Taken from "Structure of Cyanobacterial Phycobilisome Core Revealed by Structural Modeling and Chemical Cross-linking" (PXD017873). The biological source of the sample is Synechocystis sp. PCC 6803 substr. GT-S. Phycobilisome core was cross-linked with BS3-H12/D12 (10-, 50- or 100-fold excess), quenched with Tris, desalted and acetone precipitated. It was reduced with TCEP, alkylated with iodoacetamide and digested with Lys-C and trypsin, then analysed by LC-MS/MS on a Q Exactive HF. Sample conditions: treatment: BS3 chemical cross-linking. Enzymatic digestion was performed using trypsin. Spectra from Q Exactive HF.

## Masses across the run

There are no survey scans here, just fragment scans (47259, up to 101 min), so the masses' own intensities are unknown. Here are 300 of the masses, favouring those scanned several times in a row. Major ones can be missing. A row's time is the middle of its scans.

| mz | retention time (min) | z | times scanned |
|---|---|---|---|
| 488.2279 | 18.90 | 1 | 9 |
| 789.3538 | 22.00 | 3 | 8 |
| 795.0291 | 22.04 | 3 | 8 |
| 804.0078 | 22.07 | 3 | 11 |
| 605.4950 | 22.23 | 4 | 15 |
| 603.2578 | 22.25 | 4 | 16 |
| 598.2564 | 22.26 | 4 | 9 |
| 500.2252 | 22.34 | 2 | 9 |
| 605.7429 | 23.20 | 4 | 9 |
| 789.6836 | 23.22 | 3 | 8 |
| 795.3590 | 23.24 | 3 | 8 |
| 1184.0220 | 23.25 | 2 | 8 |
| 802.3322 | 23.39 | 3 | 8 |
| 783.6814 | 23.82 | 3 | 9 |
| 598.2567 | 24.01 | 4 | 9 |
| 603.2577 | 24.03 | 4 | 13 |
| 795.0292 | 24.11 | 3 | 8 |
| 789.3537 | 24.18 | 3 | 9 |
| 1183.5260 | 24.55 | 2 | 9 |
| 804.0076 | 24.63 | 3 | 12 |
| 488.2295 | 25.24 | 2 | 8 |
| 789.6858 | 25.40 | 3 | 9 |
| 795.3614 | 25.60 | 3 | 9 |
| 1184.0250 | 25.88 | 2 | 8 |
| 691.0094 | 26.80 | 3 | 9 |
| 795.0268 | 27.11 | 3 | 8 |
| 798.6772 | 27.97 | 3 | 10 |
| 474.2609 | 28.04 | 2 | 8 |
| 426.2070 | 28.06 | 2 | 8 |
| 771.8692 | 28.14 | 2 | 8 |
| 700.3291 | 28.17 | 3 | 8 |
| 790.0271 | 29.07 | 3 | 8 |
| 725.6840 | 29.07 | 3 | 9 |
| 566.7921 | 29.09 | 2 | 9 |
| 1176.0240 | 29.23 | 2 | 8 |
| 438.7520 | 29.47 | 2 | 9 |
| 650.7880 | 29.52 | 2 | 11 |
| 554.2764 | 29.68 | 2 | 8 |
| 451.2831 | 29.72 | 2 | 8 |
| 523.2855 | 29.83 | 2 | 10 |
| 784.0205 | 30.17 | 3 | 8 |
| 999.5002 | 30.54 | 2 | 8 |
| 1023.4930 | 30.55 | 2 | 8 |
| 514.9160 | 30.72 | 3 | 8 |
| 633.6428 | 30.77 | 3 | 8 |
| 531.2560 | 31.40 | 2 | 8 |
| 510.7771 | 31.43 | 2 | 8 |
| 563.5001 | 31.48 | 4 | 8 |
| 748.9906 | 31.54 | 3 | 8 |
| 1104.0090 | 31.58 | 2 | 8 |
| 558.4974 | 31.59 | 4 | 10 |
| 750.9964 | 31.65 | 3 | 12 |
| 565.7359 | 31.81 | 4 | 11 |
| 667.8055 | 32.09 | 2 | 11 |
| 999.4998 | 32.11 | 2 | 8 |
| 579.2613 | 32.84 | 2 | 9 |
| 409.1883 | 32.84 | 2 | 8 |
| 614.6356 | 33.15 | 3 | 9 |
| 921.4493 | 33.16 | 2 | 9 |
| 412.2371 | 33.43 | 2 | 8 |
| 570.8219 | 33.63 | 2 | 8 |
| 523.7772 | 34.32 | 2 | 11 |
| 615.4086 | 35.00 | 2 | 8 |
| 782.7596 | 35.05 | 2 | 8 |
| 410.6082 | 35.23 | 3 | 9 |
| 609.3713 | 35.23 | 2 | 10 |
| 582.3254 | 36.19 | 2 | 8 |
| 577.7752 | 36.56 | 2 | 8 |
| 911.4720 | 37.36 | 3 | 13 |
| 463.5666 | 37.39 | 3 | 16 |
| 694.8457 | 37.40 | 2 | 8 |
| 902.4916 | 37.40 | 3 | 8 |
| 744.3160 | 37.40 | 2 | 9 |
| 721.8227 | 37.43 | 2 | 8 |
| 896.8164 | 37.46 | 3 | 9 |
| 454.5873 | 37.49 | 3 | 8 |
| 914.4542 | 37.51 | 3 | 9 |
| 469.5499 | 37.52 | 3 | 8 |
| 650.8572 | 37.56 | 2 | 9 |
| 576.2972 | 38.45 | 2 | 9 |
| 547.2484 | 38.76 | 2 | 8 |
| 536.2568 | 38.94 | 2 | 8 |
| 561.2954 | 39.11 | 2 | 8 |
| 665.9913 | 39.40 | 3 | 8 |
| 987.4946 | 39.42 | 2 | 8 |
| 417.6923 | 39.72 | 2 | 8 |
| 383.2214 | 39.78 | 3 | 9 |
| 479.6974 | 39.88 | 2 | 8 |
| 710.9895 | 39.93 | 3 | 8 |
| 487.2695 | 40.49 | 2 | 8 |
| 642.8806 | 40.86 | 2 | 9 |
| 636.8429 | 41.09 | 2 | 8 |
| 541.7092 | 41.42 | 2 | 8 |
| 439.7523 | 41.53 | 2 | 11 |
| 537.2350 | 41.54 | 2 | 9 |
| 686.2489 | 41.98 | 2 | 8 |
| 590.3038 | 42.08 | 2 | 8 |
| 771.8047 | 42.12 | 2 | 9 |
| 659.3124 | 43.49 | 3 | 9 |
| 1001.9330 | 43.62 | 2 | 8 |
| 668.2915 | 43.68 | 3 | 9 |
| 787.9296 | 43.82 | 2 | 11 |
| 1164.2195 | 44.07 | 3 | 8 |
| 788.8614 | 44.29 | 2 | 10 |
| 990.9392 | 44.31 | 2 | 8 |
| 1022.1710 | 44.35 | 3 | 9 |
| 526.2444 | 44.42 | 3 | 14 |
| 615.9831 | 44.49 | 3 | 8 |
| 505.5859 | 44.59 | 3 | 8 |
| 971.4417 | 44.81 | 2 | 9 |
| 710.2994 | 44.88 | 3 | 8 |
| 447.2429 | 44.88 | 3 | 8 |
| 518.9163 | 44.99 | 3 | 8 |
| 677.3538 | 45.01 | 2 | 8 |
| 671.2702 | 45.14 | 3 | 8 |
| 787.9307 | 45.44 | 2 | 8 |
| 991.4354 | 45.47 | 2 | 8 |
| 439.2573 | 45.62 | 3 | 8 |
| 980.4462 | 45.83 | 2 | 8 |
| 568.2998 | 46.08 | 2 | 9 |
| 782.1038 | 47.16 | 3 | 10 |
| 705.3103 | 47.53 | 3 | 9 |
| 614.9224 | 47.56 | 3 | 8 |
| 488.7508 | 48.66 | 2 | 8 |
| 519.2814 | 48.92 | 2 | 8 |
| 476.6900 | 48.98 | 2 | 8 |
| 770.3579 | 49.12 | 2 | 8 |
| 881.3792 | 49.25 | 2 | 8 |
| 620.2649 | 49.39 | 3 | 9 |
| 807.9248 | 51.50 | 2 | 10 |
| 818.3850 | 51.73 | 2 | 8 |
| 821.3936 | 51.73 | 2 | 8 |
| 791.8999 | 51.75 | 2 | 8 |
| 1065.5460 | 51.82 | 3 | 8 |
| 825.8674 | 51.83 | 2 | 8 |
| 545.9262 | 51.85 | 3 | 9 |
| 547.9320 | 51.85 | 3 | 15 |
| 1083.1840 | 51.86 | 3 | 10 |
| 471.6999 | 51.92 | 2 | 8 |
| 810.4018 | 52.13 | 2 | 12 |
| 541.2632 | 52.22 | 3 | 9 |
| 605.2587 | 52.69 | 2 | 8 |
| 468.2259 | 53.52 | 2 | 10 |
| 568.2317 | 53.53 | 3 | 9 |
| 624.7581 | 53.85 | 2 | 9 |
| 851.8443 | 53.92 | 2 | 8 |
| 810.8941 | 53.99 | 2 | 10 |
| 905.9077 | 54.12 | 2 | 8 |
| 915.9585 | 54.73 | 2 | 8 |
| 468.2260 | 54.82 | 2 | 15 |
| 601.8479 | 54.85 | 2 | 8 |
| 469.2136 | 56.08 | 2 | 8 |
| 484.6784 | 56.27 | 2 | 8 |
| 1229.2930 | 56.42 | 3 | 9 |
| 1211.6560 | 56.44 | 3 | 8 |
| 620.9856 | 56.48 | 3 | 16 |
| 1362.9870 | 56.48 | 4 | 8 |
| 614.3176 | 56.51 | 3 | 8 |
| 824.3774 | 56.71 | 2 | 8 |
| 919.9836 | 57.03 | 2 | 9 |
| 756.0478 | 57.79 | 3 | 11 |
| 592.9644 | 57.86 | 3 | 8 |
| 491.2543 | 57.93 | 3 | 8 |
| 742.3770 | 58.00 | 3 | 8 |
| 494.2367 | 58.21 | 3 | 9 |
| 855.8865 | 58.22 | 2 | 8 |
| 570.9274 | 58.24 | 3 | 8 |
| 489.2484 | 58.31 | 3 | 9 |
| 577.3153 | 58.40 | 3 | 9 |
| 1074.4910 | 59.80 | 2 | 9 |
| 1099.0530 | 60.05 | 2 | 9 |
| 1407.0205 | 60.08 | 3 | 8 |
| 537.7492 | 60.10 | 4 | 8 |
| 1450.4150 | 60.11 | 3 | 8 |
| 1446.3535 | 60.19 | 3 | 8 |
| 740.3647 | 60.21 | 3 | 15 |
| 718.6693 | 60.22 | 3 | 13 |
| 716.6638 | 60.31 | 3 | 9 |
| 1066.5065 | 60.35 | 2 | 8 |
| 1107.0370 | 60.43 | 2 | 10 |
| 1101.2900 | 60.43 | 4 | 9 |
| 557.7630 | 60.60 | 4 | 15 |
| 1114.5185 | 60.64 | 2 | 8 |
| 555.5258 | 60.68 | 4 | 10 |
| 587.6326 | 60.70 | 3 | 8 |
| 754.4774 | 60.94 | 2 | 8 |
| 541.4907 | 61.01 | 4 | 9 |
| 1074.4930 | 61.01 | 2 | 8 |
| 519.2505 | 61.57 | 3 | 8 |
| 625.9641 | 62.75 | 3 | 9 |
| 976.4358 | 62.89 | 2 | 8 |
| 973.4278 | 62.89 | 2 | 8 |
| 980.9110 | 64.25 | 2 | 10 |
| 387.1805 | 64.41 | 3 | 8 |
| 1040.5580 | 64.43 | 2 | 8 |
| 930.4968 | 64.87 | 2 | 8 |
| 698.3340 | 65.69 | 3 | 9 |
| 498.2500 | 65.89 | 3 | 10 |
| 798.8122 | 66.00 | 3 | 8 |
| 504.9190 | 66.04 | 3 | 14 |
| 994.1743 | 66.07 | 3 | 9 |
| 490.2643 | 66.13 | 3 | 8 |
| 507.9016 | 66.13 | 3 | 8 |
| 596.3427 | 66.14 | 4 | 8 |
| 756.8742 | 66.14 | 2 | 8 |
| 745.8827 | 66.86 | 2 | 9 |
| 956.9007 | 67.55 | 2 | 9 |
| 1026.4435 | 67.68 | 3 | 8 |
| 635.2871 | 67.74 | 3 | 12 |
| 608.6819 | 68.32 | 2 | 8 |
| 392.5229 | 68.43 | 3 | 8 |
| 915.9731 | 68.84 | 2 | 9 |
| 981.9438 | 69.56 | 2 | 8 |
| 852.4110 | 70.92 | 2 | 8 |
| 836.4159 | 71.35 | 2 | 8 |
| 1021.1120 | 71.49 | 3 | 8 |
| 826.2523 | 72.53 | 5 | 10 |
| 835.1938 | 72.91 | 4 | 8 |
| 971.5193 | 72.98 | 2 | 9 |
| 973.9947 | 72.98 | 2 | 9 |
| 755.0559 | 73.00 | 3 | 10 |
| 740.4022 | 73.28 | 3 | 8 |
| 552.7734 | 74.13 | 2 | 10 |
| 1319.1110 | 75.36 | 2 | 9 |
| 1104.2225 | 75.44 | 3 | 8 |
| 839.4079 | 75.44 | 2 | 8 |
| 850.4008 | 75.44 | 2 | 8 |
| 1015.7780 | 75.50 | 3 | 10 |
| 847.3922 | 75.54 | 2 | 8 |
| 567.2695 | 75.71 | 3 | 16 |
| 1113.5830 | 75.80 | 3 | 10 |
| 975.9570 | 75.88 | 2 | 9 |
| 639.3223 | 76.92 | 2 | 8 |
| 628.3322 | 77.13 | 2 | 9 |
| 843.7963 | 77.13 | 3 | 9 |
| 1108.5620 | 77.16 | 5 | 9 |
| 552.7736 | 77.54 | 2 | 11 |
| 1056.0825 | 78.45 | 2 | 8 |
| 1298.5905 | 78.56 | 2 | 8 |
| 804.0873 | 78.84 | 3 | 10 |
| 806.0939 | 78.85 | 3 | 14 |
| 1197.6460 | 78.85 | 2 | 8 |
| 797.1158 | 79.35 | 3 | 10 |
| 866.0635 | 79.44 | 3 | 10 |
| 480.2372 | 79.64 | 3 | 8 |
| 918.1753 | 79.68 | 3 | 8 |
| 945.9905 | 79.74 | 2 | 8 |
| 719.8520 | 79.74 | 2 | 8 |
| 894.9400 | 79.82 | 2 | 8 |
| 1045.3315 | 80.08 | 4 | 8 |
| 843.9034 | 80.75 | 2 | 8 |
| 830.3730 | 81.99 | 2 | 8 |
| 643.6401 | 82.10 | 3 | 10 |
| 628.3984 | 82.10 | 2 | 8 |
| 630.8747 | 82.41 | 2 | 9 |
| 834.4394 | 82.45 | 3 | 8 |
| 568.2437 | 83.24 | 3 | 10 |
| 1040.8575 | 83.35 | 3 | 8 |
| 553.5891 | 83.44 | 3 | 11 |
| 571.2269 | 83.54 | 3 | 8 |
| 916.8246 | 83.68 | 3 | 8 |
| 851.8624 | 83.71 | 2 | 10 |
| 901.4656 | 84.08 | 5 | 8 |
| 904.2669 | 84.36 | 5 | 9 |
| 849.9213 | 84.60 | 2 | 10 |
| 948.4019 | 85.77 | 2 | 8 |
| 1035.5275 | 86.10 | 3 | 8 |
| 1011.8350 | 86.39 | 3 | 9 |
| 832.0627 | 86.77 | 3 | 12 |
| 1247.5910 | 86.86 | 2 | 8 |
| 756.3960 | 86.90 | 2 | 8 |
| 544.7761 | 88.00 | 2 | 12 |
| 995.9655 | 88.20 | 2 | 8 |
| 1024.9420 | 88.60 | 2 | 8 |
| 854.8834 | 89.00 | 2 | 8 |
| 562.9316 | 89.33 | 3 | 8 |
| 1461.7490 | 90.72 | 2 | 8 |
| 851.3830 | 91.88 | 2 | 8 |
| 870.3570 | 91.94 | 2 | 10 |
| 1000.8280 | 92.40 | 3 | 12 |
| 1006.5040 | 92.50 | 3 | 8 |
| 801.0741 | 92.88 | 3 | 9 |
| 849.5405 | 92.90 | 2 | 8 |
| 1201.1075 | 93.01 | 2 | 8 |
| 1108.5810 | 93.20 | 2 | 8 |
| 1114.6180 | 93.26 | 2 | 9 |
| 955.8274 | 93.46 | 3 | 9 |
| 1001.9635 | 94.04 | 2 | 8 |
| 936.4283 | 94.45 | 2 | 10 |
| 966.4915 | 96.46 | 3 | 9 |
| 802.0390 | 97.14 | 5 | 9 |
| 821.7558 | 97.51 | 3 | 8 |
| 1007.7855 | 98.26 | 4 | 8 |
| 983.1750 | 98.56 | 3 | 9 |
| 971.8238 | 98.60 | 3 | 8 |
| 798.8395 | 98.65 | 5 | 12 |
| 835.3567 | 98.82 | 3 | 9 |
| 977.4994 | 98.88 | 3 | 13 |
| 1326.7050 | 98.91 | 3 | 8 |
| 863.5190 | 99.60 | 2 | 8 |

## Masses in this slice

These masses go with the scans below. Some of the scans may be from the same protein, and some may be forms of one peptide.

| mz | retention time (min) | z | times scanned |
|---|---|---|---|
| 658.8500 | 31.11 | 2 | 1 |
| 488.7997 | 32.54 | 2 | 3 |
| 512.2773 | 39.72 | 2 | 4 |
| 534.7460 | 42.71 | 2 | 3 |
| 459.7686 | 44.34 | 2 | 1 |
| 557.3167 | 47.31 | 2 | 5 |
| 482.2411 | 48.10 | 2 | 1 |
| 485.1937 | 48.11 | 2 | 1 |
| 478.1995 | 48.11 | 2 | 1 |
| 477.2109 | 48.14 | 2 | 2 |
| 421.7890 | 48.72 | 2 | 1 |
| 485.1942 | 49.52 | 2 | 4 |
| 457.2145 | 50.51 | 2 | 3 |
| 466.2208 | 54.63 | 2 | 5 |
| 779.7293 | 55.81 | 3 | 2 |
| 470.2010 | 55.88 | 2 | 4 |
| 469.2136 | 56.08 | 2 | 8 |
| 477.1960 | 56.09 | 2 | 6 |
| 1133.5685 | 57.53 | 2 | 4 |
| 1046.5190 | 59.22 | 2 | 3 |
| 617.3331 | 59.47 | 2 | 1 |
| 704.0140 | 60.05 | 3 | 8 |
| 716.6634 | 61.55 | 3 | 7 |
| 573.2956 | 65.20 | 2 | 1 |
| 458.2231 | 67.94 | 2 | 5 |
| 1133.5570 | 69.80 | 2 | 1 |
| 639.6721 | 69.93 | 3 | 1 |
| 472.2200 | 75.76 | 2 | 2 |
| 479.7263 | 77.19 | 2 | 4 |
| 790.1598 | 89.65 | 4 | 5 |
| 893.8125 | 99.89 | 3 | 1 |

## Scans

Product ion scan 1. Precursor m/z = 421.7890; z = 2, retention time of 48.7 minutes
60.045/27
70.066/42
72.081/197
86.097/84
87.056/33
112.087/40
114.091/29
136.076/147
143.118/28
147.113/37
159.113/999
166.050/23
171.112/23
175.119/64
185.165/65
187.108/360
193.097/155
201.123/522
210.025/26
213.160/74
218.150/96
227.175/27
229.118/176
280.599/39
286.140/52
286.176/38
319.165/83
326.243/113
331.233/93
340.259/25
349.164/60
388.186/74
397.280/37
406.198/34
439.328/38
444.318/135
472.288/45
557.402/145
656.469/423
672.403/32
Peak annotations:
y1 +K 147.113
y2 +A 218.150
y3 +L 331.233
y4 +L 444.318
y5 +I 557.402
y6 +V 656.469
b2 +SV 187.108
b3 +V 286.176
y2-NH3 201.123
a1 60.045
a2 159.113
internal-VI-CO 185.165
internal-VI 213.160
internal-IL 227.175
internal-VIL 326.243
internal-ILL 340.259
internal-VILL 439.328
Imm-V 72.081
Imm-L/I 86.097
Peptide call: SVVILLAK - near certain, 99%
Source protein: Glycogen operon protein GlgX (glgX, P73608)

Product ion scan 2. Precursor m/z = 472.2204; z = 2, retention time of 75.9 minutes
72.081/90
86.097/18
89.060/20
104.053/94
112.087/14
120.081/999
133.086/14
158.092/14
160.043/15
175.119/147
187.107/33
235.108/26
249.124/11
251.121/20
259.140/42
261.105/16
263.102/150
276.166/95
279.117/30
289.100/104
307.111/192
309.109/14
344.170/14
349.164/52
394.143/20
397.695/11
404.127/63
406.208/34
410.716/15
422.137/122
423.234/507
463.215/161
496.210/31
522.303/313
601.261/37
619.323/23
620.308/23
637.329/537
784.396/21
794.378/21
Peak annotations:
y1 +R 175.119
y2 +T 276.166
y3 +F 423.234
y4 +V 522.303
y5 +D 637.329
y6 +F 784.396
b1 +[Formyl]-M 160.043
b2 +F 307.111
b3 +D 422.137
y1-NH3 158.092
y2-NH3 259.140
y3-NH3 406.208
y5-H2O 619.323
y5-NH3 620.308
b2-H2O 289.100
b3-H2O 404.127
a2 279.117
a3 394.143
precursor-H2O 2+ 463.215
internal-FD-CO 235.108
internal-FT 249.124
internal-FD 263.102
Imm-V 72.081
Imm-M 104.053
Imm-R-NH3 112.087
Imm-F 120.081
Peptide call: [Formyl]-MFDVFTR - likely, 75%
Source protein: C-phycocyanin beta subunit (cpcB, Q54714), if the peptide is right

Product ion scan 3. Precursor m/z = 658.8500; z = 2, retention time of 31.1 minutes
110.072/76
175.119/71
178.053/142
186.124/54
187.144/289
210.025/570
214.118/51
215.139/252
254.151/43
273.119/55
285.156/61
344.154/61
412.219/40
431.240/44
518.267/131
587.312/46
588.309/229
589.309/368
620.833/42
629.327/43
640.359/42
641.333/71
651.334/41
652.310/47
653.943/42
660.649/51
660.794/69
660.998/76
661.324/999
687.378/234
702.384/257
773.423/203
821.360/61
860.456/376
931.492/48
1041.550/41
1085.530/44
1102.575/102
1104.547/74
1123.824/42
Peak annotations:
y1 +R 175.119
y4 +NAA 431.240
y5 +S 518.267
y6 +A 589.309
y7 +I 702.384
y8 +A 773.423
y9 +S 860.456
y10 +A 931.492
b2 +IT 215.139
y12-NH3 1085.530
b3-H2O 254.151
a2 187.144
internal-TGN 273.119
internal-TGNA 344.154
Peptide call: ITGNASAIASNAAR - likely, 75%

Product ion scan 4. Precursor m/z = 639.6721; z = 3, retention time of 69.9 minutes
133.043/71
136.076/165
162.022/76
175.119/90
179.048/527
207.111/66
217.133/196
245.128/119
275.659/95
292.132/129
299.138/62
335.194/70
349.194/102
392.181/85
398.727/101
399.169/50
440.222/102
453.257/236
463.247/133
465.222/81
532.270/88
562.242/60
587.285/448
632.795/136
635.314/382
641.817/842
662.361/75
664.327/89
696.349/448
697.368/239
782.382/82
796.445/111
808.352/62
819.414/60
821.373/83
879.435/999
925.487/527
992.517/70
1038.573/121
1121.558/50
Peak annotations:
y1 +R 175.119
y5 635.314
y6 +F 782.382
y7 +P 879.435
y7 2+ 440.222
y8 +I 992.517
y9 +E 1121.558
b4 453.257
b5 2+ +P 275.659
b6 2+ +F 349.194
b7 +V 796.445
b7 2+ 398.727
b8 +E 925.487
b8 2+ 463.247
b9 +I 1038.573
internal-PF-CO 217.133
internal-PF 245.128
Peptide call: RAPQPFVEIPFPESFR - near certain, 99%
Source protein: Glycogen operon protein GlgX (glgX, P73608)

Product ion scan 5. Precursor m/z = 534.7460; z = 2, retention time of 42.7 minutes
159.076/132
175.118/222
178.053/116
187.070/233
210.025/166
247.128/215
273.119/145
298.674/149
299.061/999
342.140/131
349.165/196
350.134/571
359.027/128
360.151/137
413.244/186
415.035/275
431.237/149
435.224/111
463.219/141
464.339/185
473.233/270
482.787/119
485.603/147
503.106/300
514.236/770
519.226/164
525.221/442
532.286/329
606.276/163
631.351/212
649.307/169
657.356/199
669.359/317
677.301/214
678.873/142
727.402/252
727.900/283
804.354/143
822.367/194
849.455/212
Peak annotations:
y2 +LD 247.128
y6 606.276
b2 +GE 187.070
b3 +Y 350.134
b4 +L 463.219
b8 822.367
b8-H2O 804.354
a2 159.076
a4 435.224
Peptide call: GEYLSGSQLD - toss-up, 60%
Source protein: C-phycocyanin beta subunit (cpcB, Q54714), if the peptide is right

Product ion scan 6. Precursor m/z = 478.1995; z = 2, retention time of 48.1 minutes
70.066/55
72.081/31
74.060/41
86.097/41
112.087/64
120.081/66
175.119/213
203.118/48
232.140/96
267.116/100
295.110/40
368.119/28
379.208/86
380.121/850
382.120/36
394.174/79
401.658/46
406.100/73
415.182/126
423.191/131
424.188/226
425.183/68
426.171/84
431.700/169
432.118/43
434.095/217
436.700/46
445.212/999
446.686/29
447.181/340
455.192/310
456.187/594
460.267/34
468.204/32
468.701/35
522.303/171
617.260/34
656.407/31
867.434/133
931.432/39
Peak annotations: nothing assigned
Peptide call: unknown

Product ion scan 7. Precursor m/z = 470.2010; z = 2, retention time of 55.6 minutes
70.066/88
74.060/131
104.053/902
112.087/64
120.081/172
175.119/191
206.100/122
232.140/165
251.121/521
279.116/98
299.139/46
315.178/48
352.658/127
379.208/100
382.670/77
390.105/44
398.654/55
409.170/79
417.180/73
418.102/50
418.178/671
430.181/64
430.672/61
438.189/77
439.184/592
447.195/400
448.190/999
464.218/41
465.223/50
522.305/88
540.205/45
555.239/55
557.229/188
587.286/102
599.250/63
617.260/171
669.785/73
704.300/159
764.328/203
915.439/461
Peak annotations: nothing assigned
Peptide call: no reliable match

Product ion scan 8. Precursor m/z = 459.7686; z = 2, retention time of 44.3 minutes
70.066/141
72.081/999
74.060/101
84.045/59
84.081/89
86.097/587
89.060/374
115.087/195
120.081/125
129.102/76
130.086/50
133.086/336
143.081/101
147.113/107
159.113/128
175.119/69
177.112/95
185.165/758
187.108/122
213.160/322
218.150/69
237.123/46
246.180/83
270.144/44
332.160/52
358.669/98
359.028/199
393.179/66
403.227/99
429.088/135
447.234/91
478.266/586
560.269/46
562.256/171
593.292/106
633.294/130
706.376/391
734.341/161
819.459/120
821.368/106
Peak annotations:
y1 +K 147.113
y2 +A 218.150
y4 +PY 478.266
y5 +D 593.292
y6 +L 706.376
y7 +L 819.459
b2 +VL 213.160
y1-H2O 129.102
y1-NH3 130.086
a2 185.165
internal-PYA 332.160
Imm-P 70.066
Imm-V 72.081
Imm-K-NH3 84.081
Imm-L/I 86.097
Peptide call: VLLDPYAK - near certain, 99%
Source protein: Glycogen operon protein GlgX (glgX, P73608)

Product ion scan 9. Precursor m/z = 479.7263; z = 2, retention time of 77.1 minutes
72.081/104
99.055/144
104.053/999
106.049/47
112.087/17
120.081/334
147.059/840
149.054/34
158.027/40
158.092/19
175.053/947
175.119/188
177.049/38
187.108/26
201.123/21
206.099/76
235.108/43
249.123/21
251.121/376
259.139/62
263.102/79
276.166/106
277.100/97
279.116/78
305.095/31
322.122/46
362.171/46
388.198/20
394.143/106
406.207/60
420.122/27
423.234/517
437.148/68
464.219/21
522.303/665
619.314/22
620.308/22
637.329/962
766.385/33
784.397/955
Peak annotations:
y1 +R 175.119
y2 +T 276.166
y3 +F 423.234
y4 +V 522.303
y5 +D 637.329
y6 +F 784.397
b1 +[Carbamyl]-M 175.053
b2 +F 322.122
b3 +D 437.148
y1-NH3 158.092
y2-NH3 259.139
y3-NH3 406.207
y5-H2O 619.314
y5-NH3 620.308
y6-H2O 766.385
a1 147.059
internal-FD-CO 235.108
internal-FT 249.123
internal-FD 263.102
internal-FDV 362.171
Imm-V 72.081
Imm-M 104.053
Imm-R-NH3 112.087
Imm-F 120.081
Peptide call: [Carbamyl]-MFDVFTR - very likely, 85%
Source protein: C-phycocyanin beta subunit (cpcB, Q54714)

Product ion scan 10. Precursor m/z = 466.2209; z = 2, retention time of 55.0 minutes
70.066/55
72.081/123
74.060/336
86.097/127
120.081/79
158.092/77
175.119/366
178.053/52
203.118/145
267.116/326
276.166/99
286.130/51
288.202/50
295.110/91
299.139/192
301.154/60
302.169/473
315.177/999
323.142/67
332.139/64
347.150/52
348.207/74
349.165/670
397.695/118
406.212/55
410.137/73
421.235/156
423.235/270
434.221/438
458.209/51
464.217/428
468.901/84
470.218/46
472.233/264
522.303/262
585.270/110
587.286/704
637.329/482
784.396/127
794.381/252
Relative to scan 9, the neutral mass is about 27.01 Da lighter. Recurring here: scan 9's y1, y2, y3, y4, y5 and y6. Moved by the same mass: that scan's b2 to 295.110, b3 to 410.137.
Peak annotations:
y1 +R 175.119
y2 +T 276.166
y3 +F 423.235
y4 +V 522.303
y5 +D 637.329
y6 +F 784.396
b2 +M[Oxidation]F 295.110
b3 +D 410.137
y1-NH3 158.092
y3-NH3 406.212
a2 267.116
precursor-CH4SO 2+ 434.221
Imm-V 72.081
Imm-T 74.060
Imm-F 120.081
Peptide call: M[Oxidation]FDVFTR - near certain, 99%
Source protein: C-phycocyanin beta subunit (cpcB, Q54714)

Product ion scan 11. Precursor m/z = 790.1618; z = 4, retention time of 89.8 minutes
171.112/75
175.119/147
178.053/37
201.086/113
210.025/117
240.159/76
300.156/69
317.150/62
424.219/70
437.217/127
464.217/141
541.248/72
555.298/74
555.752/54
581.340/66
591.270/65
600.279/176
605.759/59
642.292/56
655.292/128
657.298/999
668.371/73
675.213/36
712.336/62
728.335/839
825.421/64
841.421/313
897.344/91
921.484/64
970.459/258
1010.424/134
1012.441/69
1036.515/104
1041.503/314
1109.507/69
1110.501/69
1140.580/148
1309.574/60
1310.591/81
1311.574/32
Peak annotations: nothing assigned
Peptide call: unidentified

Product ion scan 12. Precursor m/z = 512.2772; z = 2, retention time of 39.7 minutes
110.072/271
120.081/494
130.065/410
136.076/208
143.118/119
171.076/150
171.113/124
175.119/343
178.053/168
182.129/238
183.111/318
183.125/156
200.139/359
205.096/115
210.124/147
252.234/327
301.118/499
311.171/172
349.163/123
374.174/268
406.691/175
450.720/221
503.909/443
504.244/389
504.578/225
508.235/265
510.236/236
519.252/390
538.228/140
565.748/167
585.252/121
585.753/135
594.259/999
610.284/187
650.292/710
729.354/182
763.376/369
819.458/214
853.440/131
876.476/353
Peak annotations:
y9 819.458
y10 +G 876.476
b2 +FG 205.096
Imm-F 120.081
Peptide call: FGGSTGGLLSK - toss-up, 60%
Source protein: Photosystem I reaction center subunit II (psaD, P19569), if the peptide is right

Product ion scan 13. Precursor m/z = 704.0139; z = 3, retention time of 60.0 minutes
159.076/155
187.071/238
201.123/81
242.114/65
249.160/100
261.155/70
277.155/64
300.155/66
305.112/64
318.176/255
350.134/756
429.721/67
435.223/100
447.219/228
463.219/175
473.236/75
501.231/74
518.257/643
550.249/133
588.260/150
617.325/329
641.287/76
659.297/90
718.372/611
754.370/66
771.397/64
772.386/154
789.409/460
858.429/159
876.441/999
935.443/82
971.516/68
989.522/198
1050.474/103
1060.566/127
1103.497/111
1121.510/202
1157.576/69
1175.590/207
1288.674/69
Peak annotations:
y2 +NK 261.155
y3 +G 318.176
y4 +E 447.219
y5 +A 518.257
y6 +V 617.325
y7 +T 718.372
y8 +A 789.409
y9 +S 876.441
y10 +L 989.522
y11 +A 1060.566
y12 +D 1175.590
y13 +L 1288.674
b2 +GE 187.071
b3 +Y 350.134
b4 +L 463.219
b5 +S 550.249
b9 935.443
b10 +D 1050.474
b11 +A 1121.510
y5-NH3 501.231
y8-H2O 771.397
y8-NH3 772.386
y9-H2O 858.429
y9-H2O 2+ 429.721
y10-H2O 971.516
y12-H2O 1157.576
b11-H2O 1103.497
a2 159.076
a4 435.223
internal-LS 201.123
internal-YL-CO 249.160
internal-YL 277.155
internal-LDA 300.155
Peptide call: GEYLSGSQLDALSATVAEGNK - near certain, 99%
Source protein: C-phycocyanin beta subunit (cpcB, Q54714)

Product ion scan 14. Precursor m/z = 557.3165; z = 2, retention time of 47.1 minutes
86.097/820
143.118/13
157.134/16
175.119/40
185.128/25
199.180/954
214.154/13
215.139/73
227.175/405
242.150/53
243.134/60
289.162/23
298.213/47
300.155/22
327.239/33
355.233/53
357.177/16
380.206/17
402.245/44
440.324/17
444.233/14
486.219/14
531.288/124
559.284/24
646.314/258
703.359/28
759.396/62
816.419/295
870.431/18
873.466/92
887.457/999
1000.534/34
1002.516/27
Peak annotations:
y5 646.314
y6 +L 759.396
y6 2+ 380.206
y9 +GAI 1000.534
b3 +LGA 242.150
b4 +I 355.233
a2 143.118
a3 214.154
a4 327.239
internal-AIL 298.213
internal-LNE 357.177
Imm-L/I 86.097
Peptide call: LGAILNEQQK - likely, 80%
Source protein: Sll0872 protein (sll0872, P73565), if the peptide is right

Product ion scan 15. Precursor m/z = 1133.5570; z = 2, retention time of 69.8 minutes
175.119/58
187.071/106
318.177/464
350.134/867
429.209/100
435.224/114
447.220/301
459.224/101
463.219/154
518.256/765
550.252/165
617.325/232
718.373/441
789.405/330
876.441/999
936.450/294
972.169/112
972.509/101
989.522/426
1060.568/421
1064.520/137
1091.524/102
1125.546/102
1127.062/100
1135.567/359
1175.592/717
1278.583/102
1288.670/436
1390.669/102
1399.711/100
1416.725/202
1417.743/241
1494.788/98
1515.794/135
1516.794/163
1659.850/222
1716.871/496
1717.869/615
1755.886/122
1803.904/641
Compared with scan 13, this peptide measures about 156.08 Da heavier. The peaks in common include scan 13's y6, y7, y8, y9, y10, y11, y12 and y13.
Peak annotations:
y3 +GNK 318.177
y4 +E 447.220
y5 +A 518.256
y6 +V 617.325
y7 +T 718.373
y8 +A 789.405
y9 +S 876.441
y10 +L 989.522
y11 +A 1060.568
y12 +D 1175.592
y13 +L 1288.670
y14 +Q 1416.725
y4-H2O 429.209
y10-NH3 972.509
y14-NH3 1399.711
internal-GE 187.071
internal-GEY 350.134
internal-GEYL 463.219
Peptide call: RGEYLSGSQLDALSATVAEGNK - very likely, 90%
Source protein: C-phycocyanin beta subunit (cpcB, Q54714)

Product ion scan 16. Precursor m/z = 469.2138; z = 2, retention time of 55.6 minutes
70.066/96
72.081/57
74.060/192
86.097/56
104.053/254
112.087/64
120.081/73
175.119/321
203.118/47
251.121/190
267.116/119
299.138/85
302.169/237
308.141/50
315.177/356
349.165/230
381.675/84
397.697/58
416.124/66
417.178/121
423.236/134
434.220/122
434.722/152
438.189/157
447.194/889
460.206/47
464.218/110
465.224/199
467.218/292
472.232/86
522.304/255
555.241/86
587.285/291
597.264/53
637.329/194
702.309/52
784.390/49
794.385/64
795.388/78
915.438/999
Peak annotations: nothing assigned
Peptide call: unassigned

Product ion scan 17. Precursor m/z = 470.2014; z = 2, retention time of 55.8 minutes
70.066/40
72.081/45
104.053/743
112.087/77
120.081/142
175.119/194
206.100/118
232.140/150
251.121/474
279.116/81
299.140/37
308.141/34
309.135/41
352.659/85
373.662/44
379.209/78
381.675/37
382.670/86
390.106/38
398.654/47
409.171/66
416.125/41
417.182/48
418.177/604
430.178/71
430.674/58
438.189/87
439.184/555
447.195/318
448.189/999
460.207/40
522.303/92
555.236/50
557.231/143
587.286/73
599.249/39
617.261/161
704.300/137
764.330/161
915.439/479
Peak annotations:
y1 +R 175.119
y4 +VFT 522.303
b2 +MF 279.116
a2 251.121
a3 390.106
Imm-V 72.081
Imm-M 104.053
Imm-R-NH3 112.087
Imm-F 120.081
Peptide call: MFDVFTR with an aluminium ion in place of three protons (+23.958 Da); the site is not settled - long shot, 25%
Source protein: C-phycocyanin beta subunit (cpcB, Q54714), if the peptide is right

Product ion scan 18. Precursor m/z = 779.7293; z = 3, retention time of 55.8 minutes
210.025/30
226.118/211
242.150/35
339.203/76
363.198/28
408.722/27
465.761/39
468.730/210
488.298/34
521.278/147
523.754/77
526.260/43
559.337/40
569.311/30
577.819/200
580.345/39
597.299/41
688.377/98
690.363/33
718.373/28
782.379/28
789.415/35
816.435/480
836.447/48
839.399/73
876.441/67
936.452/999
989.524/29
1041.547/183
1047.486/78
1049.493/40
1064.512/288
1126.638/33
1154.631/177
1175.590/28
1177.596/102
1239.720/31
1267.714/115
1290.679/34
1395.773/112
Compared with scan 15, the neutral mass is about 71.07 Da heavier. Recurring here: that scan's y7, y8, y9, y10 and y12.
Peak annotations:
y7 718.373
y8 +A 789.415
y9 +S 876.441
y10 +L 989.524
y12 +DA 1175.590
b6 690.363
b10 1049.493
Peptide call: ARGEYLSGSQLDALSATVAEGNK - very likely, 90%
Source protein: C-phycocyanin beta subunit (cpcB, Q54714)

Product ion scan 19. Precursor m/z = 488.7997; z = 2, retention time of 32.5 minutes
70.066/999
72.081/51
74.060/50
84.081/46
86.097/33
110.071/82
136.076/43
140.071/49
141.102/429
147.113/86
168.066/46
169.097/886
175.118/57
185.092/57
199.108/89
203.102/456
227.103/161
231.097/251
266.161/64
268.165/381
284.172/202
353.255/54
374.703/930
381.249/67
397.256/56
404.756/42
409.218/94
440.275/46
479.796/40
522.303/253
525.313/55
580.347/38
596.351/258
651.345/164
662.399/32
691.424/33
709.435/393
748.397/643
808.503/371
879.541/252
Peak annotations:
y1 +K 147.113
y2 +H 284.172
y3 +L 397.256
y4 +Q 525.313
y5 +A 596.351
y6 +L 709.435
y7 +V 808.503
y7 2+ 404.756
y8 +A 879.541
y8 2+ 440.275
b2 +PA 169.097
b3 +V 268.165
b4 +L 381.249
b6 +AQ 580.347
y2-H2O 266.161
a2 141.102
a4 353.255
precursor-H2O 2+ 479.796
Imm-P 70.066
Imm-V 72.081
Imm-K-NH3 84.081
Imm-L/I 86.097
Imm-H 110.071
Peptide call: PAVLAQLHK - very likely, 90%
Source protein: Bacterial ferritin (bfrA, P24602)
Looks chimeric with: TEPEIAYR, 2+, precursor 489.75. Ions: y1 175.118, b2 231.097, y3 409.218, y4 522.303, y5 651.345, y6 748.397

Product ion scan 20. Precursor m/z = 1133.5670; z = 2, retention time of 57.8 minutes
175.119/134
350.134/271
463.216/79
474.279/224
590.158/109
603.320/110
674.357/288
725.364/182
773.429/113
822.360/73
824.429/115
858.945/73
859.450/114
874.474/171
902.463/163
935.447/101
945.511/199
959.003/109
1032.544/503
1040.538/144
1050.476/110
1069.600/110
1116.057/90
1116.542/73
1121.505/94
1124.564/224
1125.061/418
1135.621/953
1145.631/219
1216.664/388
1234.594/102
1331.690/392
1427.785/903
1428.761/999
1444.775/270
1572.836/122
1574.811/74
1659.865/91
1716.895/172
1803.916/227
Against scan 13, this peptide measures about 156.10 Da heavier. Shared peaks include scan 13's b3, b4, b9, b10 and b11. Shifted by that mass: that scan's y3 to 474.279 (y4 here), y4 to 603.320 (y5 here), y5 to 674.357 (y6 here), y6 to 773.429 (y7 here), y7 to 874.474 (y8 here).
Peak annotations:
y1 +R 175.119
y4 +GNK 474.279
y5 +E 603.320
y6 +A 674.357
y7 +V 773.429
y8 +T 874.474
y9 +A 945.511
y10 +S 1032.544
y11 +L 1145.631
y12 +A 1216.664
y13 +D 1331.690
y14 +L 1444.775
y15 +Q 1572.836
y16 +S 1659.865
y17 +G 1716.895
y17 2+ 858.945
y18 +S 1803.916
y18 2+ 902.463
y19 2+ +L 959.003
y20 2+ +Y 1040.538
b3 +GEY 350.134
b4 +L 463.216
b8 822.360
b9 +L 935.447
b10 +D 1050.476
b11 +A 1121.505
b12 +L 1234.594
precursor-H2O 2+ 1124.564
precursor-NH3 2+ 1125.061
y17 2+ M+1 859.450
Peptide call: GEYLSGSQLDALSATVAEGNKR - near certain, 99%
Source protein: C-phycocyanin beta subunit (cpcB, Q54714)

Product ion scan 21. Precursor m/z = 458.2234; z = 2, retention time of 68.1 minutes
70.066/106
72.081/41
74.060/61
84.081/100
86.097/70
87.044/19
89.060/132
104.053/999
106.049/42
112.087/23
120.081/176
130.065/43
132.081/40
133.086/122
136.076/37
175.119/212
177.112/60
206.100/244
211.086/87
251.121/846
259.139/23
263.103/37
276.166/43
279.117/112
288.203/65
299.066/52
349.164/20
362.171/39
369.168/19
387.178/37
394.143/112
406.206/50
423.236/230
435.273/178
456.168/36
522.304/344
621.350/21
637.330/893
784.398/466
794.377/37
Against scan 10, this peptide measures about 15.99 Da lighter. Recurring here: scan 10's y1, y2, y3, y4, y5 and y6. Shifted by that mass: that scan's b2 to 279.117, b3 to 394.143.
Peak annotations:
y1 +R 175.119
y2 +T 276.166
y3 +F 423.236
y4 +V 522.304
y5 +D 637.330
y6 +F 784.398
b2 +MF 279.117
b3 +D 394.143
y2-NH3 259.139
y3-NH3 406.206
a2 251.121
internal-FD 263.103
internal-FDV 362.171
Imm-V 72.081
Imm-T 74.060
Imm-M 104.053
Imm-R-NH3 112.087
Imm-F 120.081
Peptide call: MFDVFTR - near certain, 99%
Source protein: C-phycocyanin beta subunit (cpcB, Q54714)

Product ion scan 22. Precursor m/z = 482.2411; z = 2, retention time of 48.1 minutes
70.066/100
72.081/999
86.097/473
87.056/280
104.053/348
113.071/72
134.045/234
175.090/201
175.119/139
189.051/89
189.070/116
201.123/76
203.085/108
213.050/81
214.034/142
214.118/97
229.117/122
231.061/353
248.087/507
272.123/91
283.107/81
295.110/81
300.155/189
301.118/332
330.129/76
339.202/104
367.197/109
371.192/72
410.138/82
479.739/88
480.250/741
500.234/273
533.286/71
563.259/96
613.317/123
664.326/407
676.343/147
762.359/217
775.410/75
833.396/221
Peak annotations:
y1 +R 175.119
y4 +DC[Carbamidomethyl]L 563.259
y5 +L 676.343
y6 +V 775.410
b2 +GM 189.070
Imm-V 72.081
Imm-L/I 86.097
Imm-M 104.053
Peptide call: GMVLDC[Carbamidomethyl]LR - near certain, 99%
Source protein: Glycogen operon protein GlgX (glgX, P73608)

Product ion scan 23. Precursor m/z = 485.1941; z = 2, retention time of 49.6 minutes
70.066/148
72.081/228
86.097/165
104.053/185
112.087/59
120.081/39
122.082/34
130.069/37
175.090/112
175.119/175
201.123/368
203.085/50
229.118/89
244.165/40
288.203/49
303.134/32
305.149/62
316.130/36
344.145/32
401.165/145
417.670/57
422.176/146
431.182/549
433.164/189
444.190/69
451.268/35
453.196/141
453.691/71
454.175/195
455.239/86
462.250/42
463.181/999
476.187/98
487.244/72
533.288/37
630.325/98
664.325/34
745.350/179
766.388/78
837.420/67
Peak annotations: nothing assigned
Peptide call: none found

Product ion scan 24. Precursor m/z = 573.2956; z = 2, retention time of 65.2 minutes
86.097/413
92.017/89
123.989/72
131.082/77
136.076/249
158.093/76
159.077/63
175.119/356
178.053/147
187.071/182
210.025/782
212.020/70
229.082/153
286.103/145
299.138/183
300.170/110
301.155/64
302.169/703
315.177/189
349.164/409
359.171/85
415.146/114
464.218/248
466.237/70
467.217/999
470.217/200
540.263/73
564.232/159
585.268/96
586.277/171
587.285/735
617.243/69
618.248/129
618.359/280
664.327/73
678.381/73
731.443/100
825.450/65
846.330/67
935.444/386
Peak annotations: nothing assigned
Peptide call: not identified

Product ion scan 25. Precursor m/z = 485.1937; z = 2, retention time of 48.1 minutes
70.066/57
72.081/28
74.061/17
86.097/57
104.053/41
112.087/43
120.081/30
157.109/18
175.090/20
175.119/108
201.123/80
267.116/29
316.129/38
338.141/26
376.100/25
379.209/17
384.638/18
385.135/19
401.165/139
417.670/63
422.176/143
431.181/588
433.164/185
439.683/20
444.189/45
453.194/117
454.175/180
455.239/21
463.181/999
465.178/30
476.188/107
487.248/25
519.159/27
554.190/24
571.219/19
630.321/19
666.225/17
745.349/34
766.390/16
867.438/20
Peak annotations: nothing assigned
Peptide call: none found

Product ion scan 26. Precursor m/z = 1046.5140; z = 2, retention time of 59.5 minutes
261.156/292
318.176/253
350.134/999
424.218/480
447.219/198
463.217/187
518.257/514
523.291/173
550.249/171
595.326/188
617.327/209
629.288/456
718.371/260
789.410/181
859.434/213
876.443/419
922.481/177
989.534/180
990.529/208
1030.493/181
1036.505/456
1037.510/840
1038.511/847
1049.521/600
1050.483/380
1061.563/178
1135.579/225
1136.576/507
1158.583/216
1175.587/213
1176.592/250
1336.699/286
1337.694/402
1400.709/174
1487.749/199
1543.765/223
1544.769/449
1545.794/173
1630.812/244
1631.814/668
Relative to scan 13, the neutral mass is about 18.01 Da lighter. Recurring here: scan 13's y4, y5, y6, y7, y8, y9, y10 and y12.
Peak annotations:
y2 +NK 261.156
y3 +G 318.176
y4 +E 447.219
y5 +A 518.257
y6 +V 617.327
y7 +T 718.371
y8 +A 789.410
y9 +S 876.443
y10 +L 989.534
y12 +DA 1175.587
b3 +GEY 350.134
b4 +L 463.217
b5 +S 550.249
precursor-H2O 2+ 1037.510
y12 M+1 1176.592
Peptide call: GEYLSGS[Dehydrated]QLDALSATVAEGNK - likely, 70% or GEYLS[Dehydrated]GSQLDALSATVAEGNK - long shot, 10%
Too few site-determining ions to place the modification firmly.
Source protein: C-phycocyanin beta subunit (cpcB, Q54714), if the peptide is right

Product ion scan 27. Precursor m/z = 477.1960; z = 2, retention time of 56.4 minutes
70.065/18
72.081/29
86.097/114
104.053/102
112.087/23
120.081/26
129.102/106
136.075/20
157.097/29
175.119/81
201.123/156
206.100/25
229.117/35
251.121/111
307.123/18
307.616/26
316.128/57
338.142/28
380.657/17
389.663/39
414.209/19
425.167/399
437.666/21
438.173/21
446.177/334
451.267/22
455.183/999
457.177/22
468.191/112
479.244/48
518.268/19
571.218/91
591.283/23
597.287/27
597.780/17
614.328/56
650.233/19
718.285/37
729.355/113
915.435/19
Peak annotations: nothing assigned
Peptide call: none found

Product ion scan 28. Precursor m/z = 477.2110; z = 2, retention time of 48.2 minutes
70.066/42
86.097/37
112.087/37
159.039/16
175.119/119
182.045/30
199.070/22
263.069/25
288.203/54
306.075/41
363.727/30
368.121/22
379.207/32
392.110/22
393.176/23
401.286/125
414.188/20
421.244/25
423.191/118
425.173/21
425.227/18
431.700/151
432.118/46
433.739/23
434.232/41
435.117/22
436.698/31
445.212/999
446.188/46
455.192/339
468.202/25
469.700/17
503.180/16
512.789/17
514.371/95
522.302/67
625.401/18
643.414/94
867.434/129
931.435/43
Peak annotations: nothing assigned
Peptide call: none found

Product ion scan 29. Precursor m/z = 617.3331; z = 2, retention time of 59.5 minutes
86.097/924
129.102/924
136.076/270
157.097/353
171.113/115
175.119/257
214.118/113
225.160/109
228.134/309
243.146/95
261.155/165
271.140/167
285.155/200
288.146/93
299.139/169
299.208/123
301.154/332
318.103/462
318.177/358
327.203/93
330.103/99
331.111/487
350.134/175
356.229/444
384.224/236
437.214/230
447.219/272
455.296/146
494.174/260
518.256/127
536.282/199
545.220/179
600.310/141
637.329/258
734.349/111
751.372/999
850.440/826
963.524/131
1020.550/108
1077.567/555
Peak annotations:
y1 +R 175.119
y3 +FD 437.214
y4 +V 536.282
y5 +T 637.329
y6 +N 751.372
y7 +V 850.440
y8 +L 963.524
y9 +G 1020.550
y10 +G 1077.567
b2 +GV 157.097
b3 +G 214.118
b4 +G 271.140
b5 +L 384.224
y6-NH3 734.349
a2 129.102
a4 243.146
a5 356.229
internal-GL 171.113
internal-GGL 228.134
internal-LVN 327.203
Imm-L/I 86.097
Peptide call: GVGGLVNTVFDR - near certain, 99%
Source protein: Probable glycogen synthase 2 (glgA2, P72623)

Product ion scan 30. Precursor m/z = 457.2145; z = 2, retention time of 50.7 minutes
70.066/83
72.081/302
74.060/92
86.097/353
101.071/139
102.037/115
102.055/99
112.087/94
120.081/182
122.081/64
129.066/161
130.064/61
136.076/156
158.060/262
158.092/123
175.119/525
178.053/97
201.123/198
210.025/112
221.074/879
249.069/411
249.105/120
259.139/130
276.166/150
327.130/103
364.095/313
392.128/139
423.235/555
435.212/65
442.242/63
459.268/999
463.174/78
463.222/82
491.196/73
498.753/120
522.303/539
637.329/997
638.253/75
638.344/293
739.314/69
Peak annotations: nothing assigned
Peptide call: not identified

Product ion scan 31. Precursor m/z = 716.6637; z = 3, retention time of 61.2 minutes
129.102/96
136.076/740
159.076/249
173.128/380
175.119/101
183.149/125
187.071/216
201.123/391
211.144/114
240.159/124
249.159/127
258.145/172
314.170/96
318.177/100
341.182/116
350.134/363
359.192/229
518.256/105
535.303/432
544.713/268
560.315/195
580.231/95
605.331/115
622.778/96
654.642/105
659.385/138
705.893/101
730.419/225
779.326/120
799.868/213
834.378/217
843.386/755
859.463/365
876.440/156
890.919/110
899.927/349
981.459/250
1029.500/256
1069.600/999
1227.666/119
Peak annotations:
y3 +GNK 318.177
y5 +AE 518.256
y9 876.440
y16 2+ 799.868
y17 2+ +S 843.386
y18 2+ +L 899.927
y19 2+ +Y 981.459
y19 3+ 654.642
b2 +GE 187.071
b3 +Y 350.134
y1-H2O 129.102
y17-H2O 2+ 834.378
y18-H2O 2+ 890.919
a2 159.076
internal-LS-CO 173.128
internal-LS 201.123
internal-LSG 258.145
internal-SATV 359.192
Imm-Y 136.076
Peptide call: GEYLSGSQLDALSATVAEGNK with a calcium ion in place of two protons (+37.947 Da) (unlocalised) - toss-up, 40%
Source protein: C-phycocyanin beta subunit (cpcB, Q54714), if the peptide is right

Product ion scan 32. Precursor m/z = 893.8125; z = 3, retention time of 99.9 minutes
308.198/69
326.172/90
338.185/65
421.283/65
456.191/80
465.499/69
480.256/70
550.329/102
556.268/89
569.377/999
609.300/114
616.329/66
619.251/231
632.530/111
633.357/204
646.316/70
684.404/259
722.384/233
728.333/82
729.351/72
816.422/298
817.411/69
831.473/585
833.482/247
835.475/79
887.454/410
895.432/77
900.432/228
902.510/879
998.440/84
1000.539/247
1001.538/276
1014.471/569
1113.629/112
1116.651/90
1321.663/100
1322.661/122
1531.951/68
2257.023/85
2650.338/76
Peak annotations:
y5 569.377
y6 +D 684.404
y7 +F 831.473
y8 +A 902.510
y10 +TL 1116.651
y15 2+ 833.482
b4 456.191
b5 +Y 619.251
b8 +PLA 900.432
b9 +N 1014.471
b12 +PPL 1321.663
internal-PPL 308.198
internal-DPI 326.172
internal-PPLL 421.283
b12 M+1 1322.661
Peptide call: DPWGYPLANPPLLETLAFDPILAR - very likely, 90%
Source protein: Glycogen operon protein GlgX (glgX, P73608)

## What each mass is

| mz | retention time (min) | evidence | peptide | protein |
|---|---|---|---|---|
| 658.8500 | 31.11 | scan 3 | ITGNASAIASNAAR (uncertain) | - |
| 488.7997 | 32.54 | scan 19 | PAVLAQLHK | bfrA |
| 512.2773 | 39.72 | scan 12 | FGGSTGGLLSK (uncertain) | psaD, if the peptide is right |
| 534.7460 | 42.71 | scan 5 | GEYLSGSQLD (uncertain) | cpcB, if the peptide is right |
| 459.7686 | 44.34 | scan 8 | VLLDPYAK | glgX |
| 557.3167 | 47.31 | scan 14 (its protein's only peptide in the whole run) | LGAILNEQQK (uncertain) | Sll0872 protein (P73565), if the peptide is right (rests on one peptide) |
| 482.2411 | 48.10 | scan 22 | GMVLDC[Carbamidomethyl]LR | glgX |
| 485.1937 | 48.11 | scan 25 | unknown | - |
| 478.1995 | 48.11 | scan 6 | unknown | - |
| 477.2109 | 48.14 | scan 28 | unknown | - |
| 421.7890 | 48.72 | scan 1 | SVVILLAK | glgX |
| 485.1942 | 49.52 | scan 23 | unknown | - |
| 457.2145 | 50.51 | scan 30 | unknown | - |
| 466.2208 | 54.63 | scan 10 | M[Oxidation]FDVFTR | cpcB |
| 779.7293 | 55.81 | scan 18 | ARGEYLSGSQLDALSATVAEGNK | cpcB |
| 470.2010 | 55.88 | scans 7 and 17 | MFDVFTR + an aluminium ion in place of three protons (+23.958 Da) (site open) (only a guess) | cpcB, if the peptide is right |
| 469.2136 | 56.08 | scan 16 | unknown | - |
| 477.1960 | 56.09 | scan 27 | unknown | - |
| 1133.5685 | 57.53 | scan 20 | GEYLSGSQLDALSATVAEGNKR | cpcB |
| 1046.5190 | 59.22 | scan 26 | GEYLSGS[Dehydrated]QLDALSATVAEGNK (uncertain) | cpcB, if the peptide is right |
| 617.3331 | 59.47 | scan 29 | GVGGLVNTVFDR | glgA2 |
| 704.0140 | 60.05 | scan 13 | GEYLSGSQLDALSATVAEGNK | cpcB |
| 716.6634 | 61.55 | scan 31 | GEYLSGSQLDALSATVAEGNK + a calcium ion in place of two protons (+37.947 Da) (site open) (only a guess) | cpcB, if the peptide is right |
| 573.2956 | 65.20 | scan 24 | unknown | - |
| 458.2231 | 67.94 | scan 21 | MFDVFTR | cpcB |
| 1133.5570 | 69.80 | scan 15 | RGEYLSGSQLDALSATVAEGNK | cpcB |
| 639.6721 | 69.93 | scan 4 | RAPQPFVEIPFPESFR | glgX |
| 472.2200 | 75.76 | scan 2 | [Formyl]-MFDVFTR (uncertain) | cpcB, if the peptide is right |
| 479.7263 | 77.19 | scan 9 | [Carbamyl]-MFDVFTR | cpcB |
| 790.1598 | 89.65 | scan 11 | unknown | - |
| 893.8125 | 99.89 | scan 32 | DPWGYPLANPPLLETLAFDPILAR | glgX |

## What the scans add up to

- Scans 1, 4, 8, 22 and 32: 5 peptides of Glycogen operon protein GlgX (glgX, P73608). These scans cover residues 54-69, 109-116, 330-337, 359-382 and 700-707 of its 707 residues.
- Scans 9, 10, 13, 15, 18, 20 and 21: 5 peptides of C-phycocyanin beta subunit (cpcB, Q54714). These scans cover residues 1-7 and 14-37 of its 172 residues. Scans 2, 5, 17, 26 and 31 may belong here too.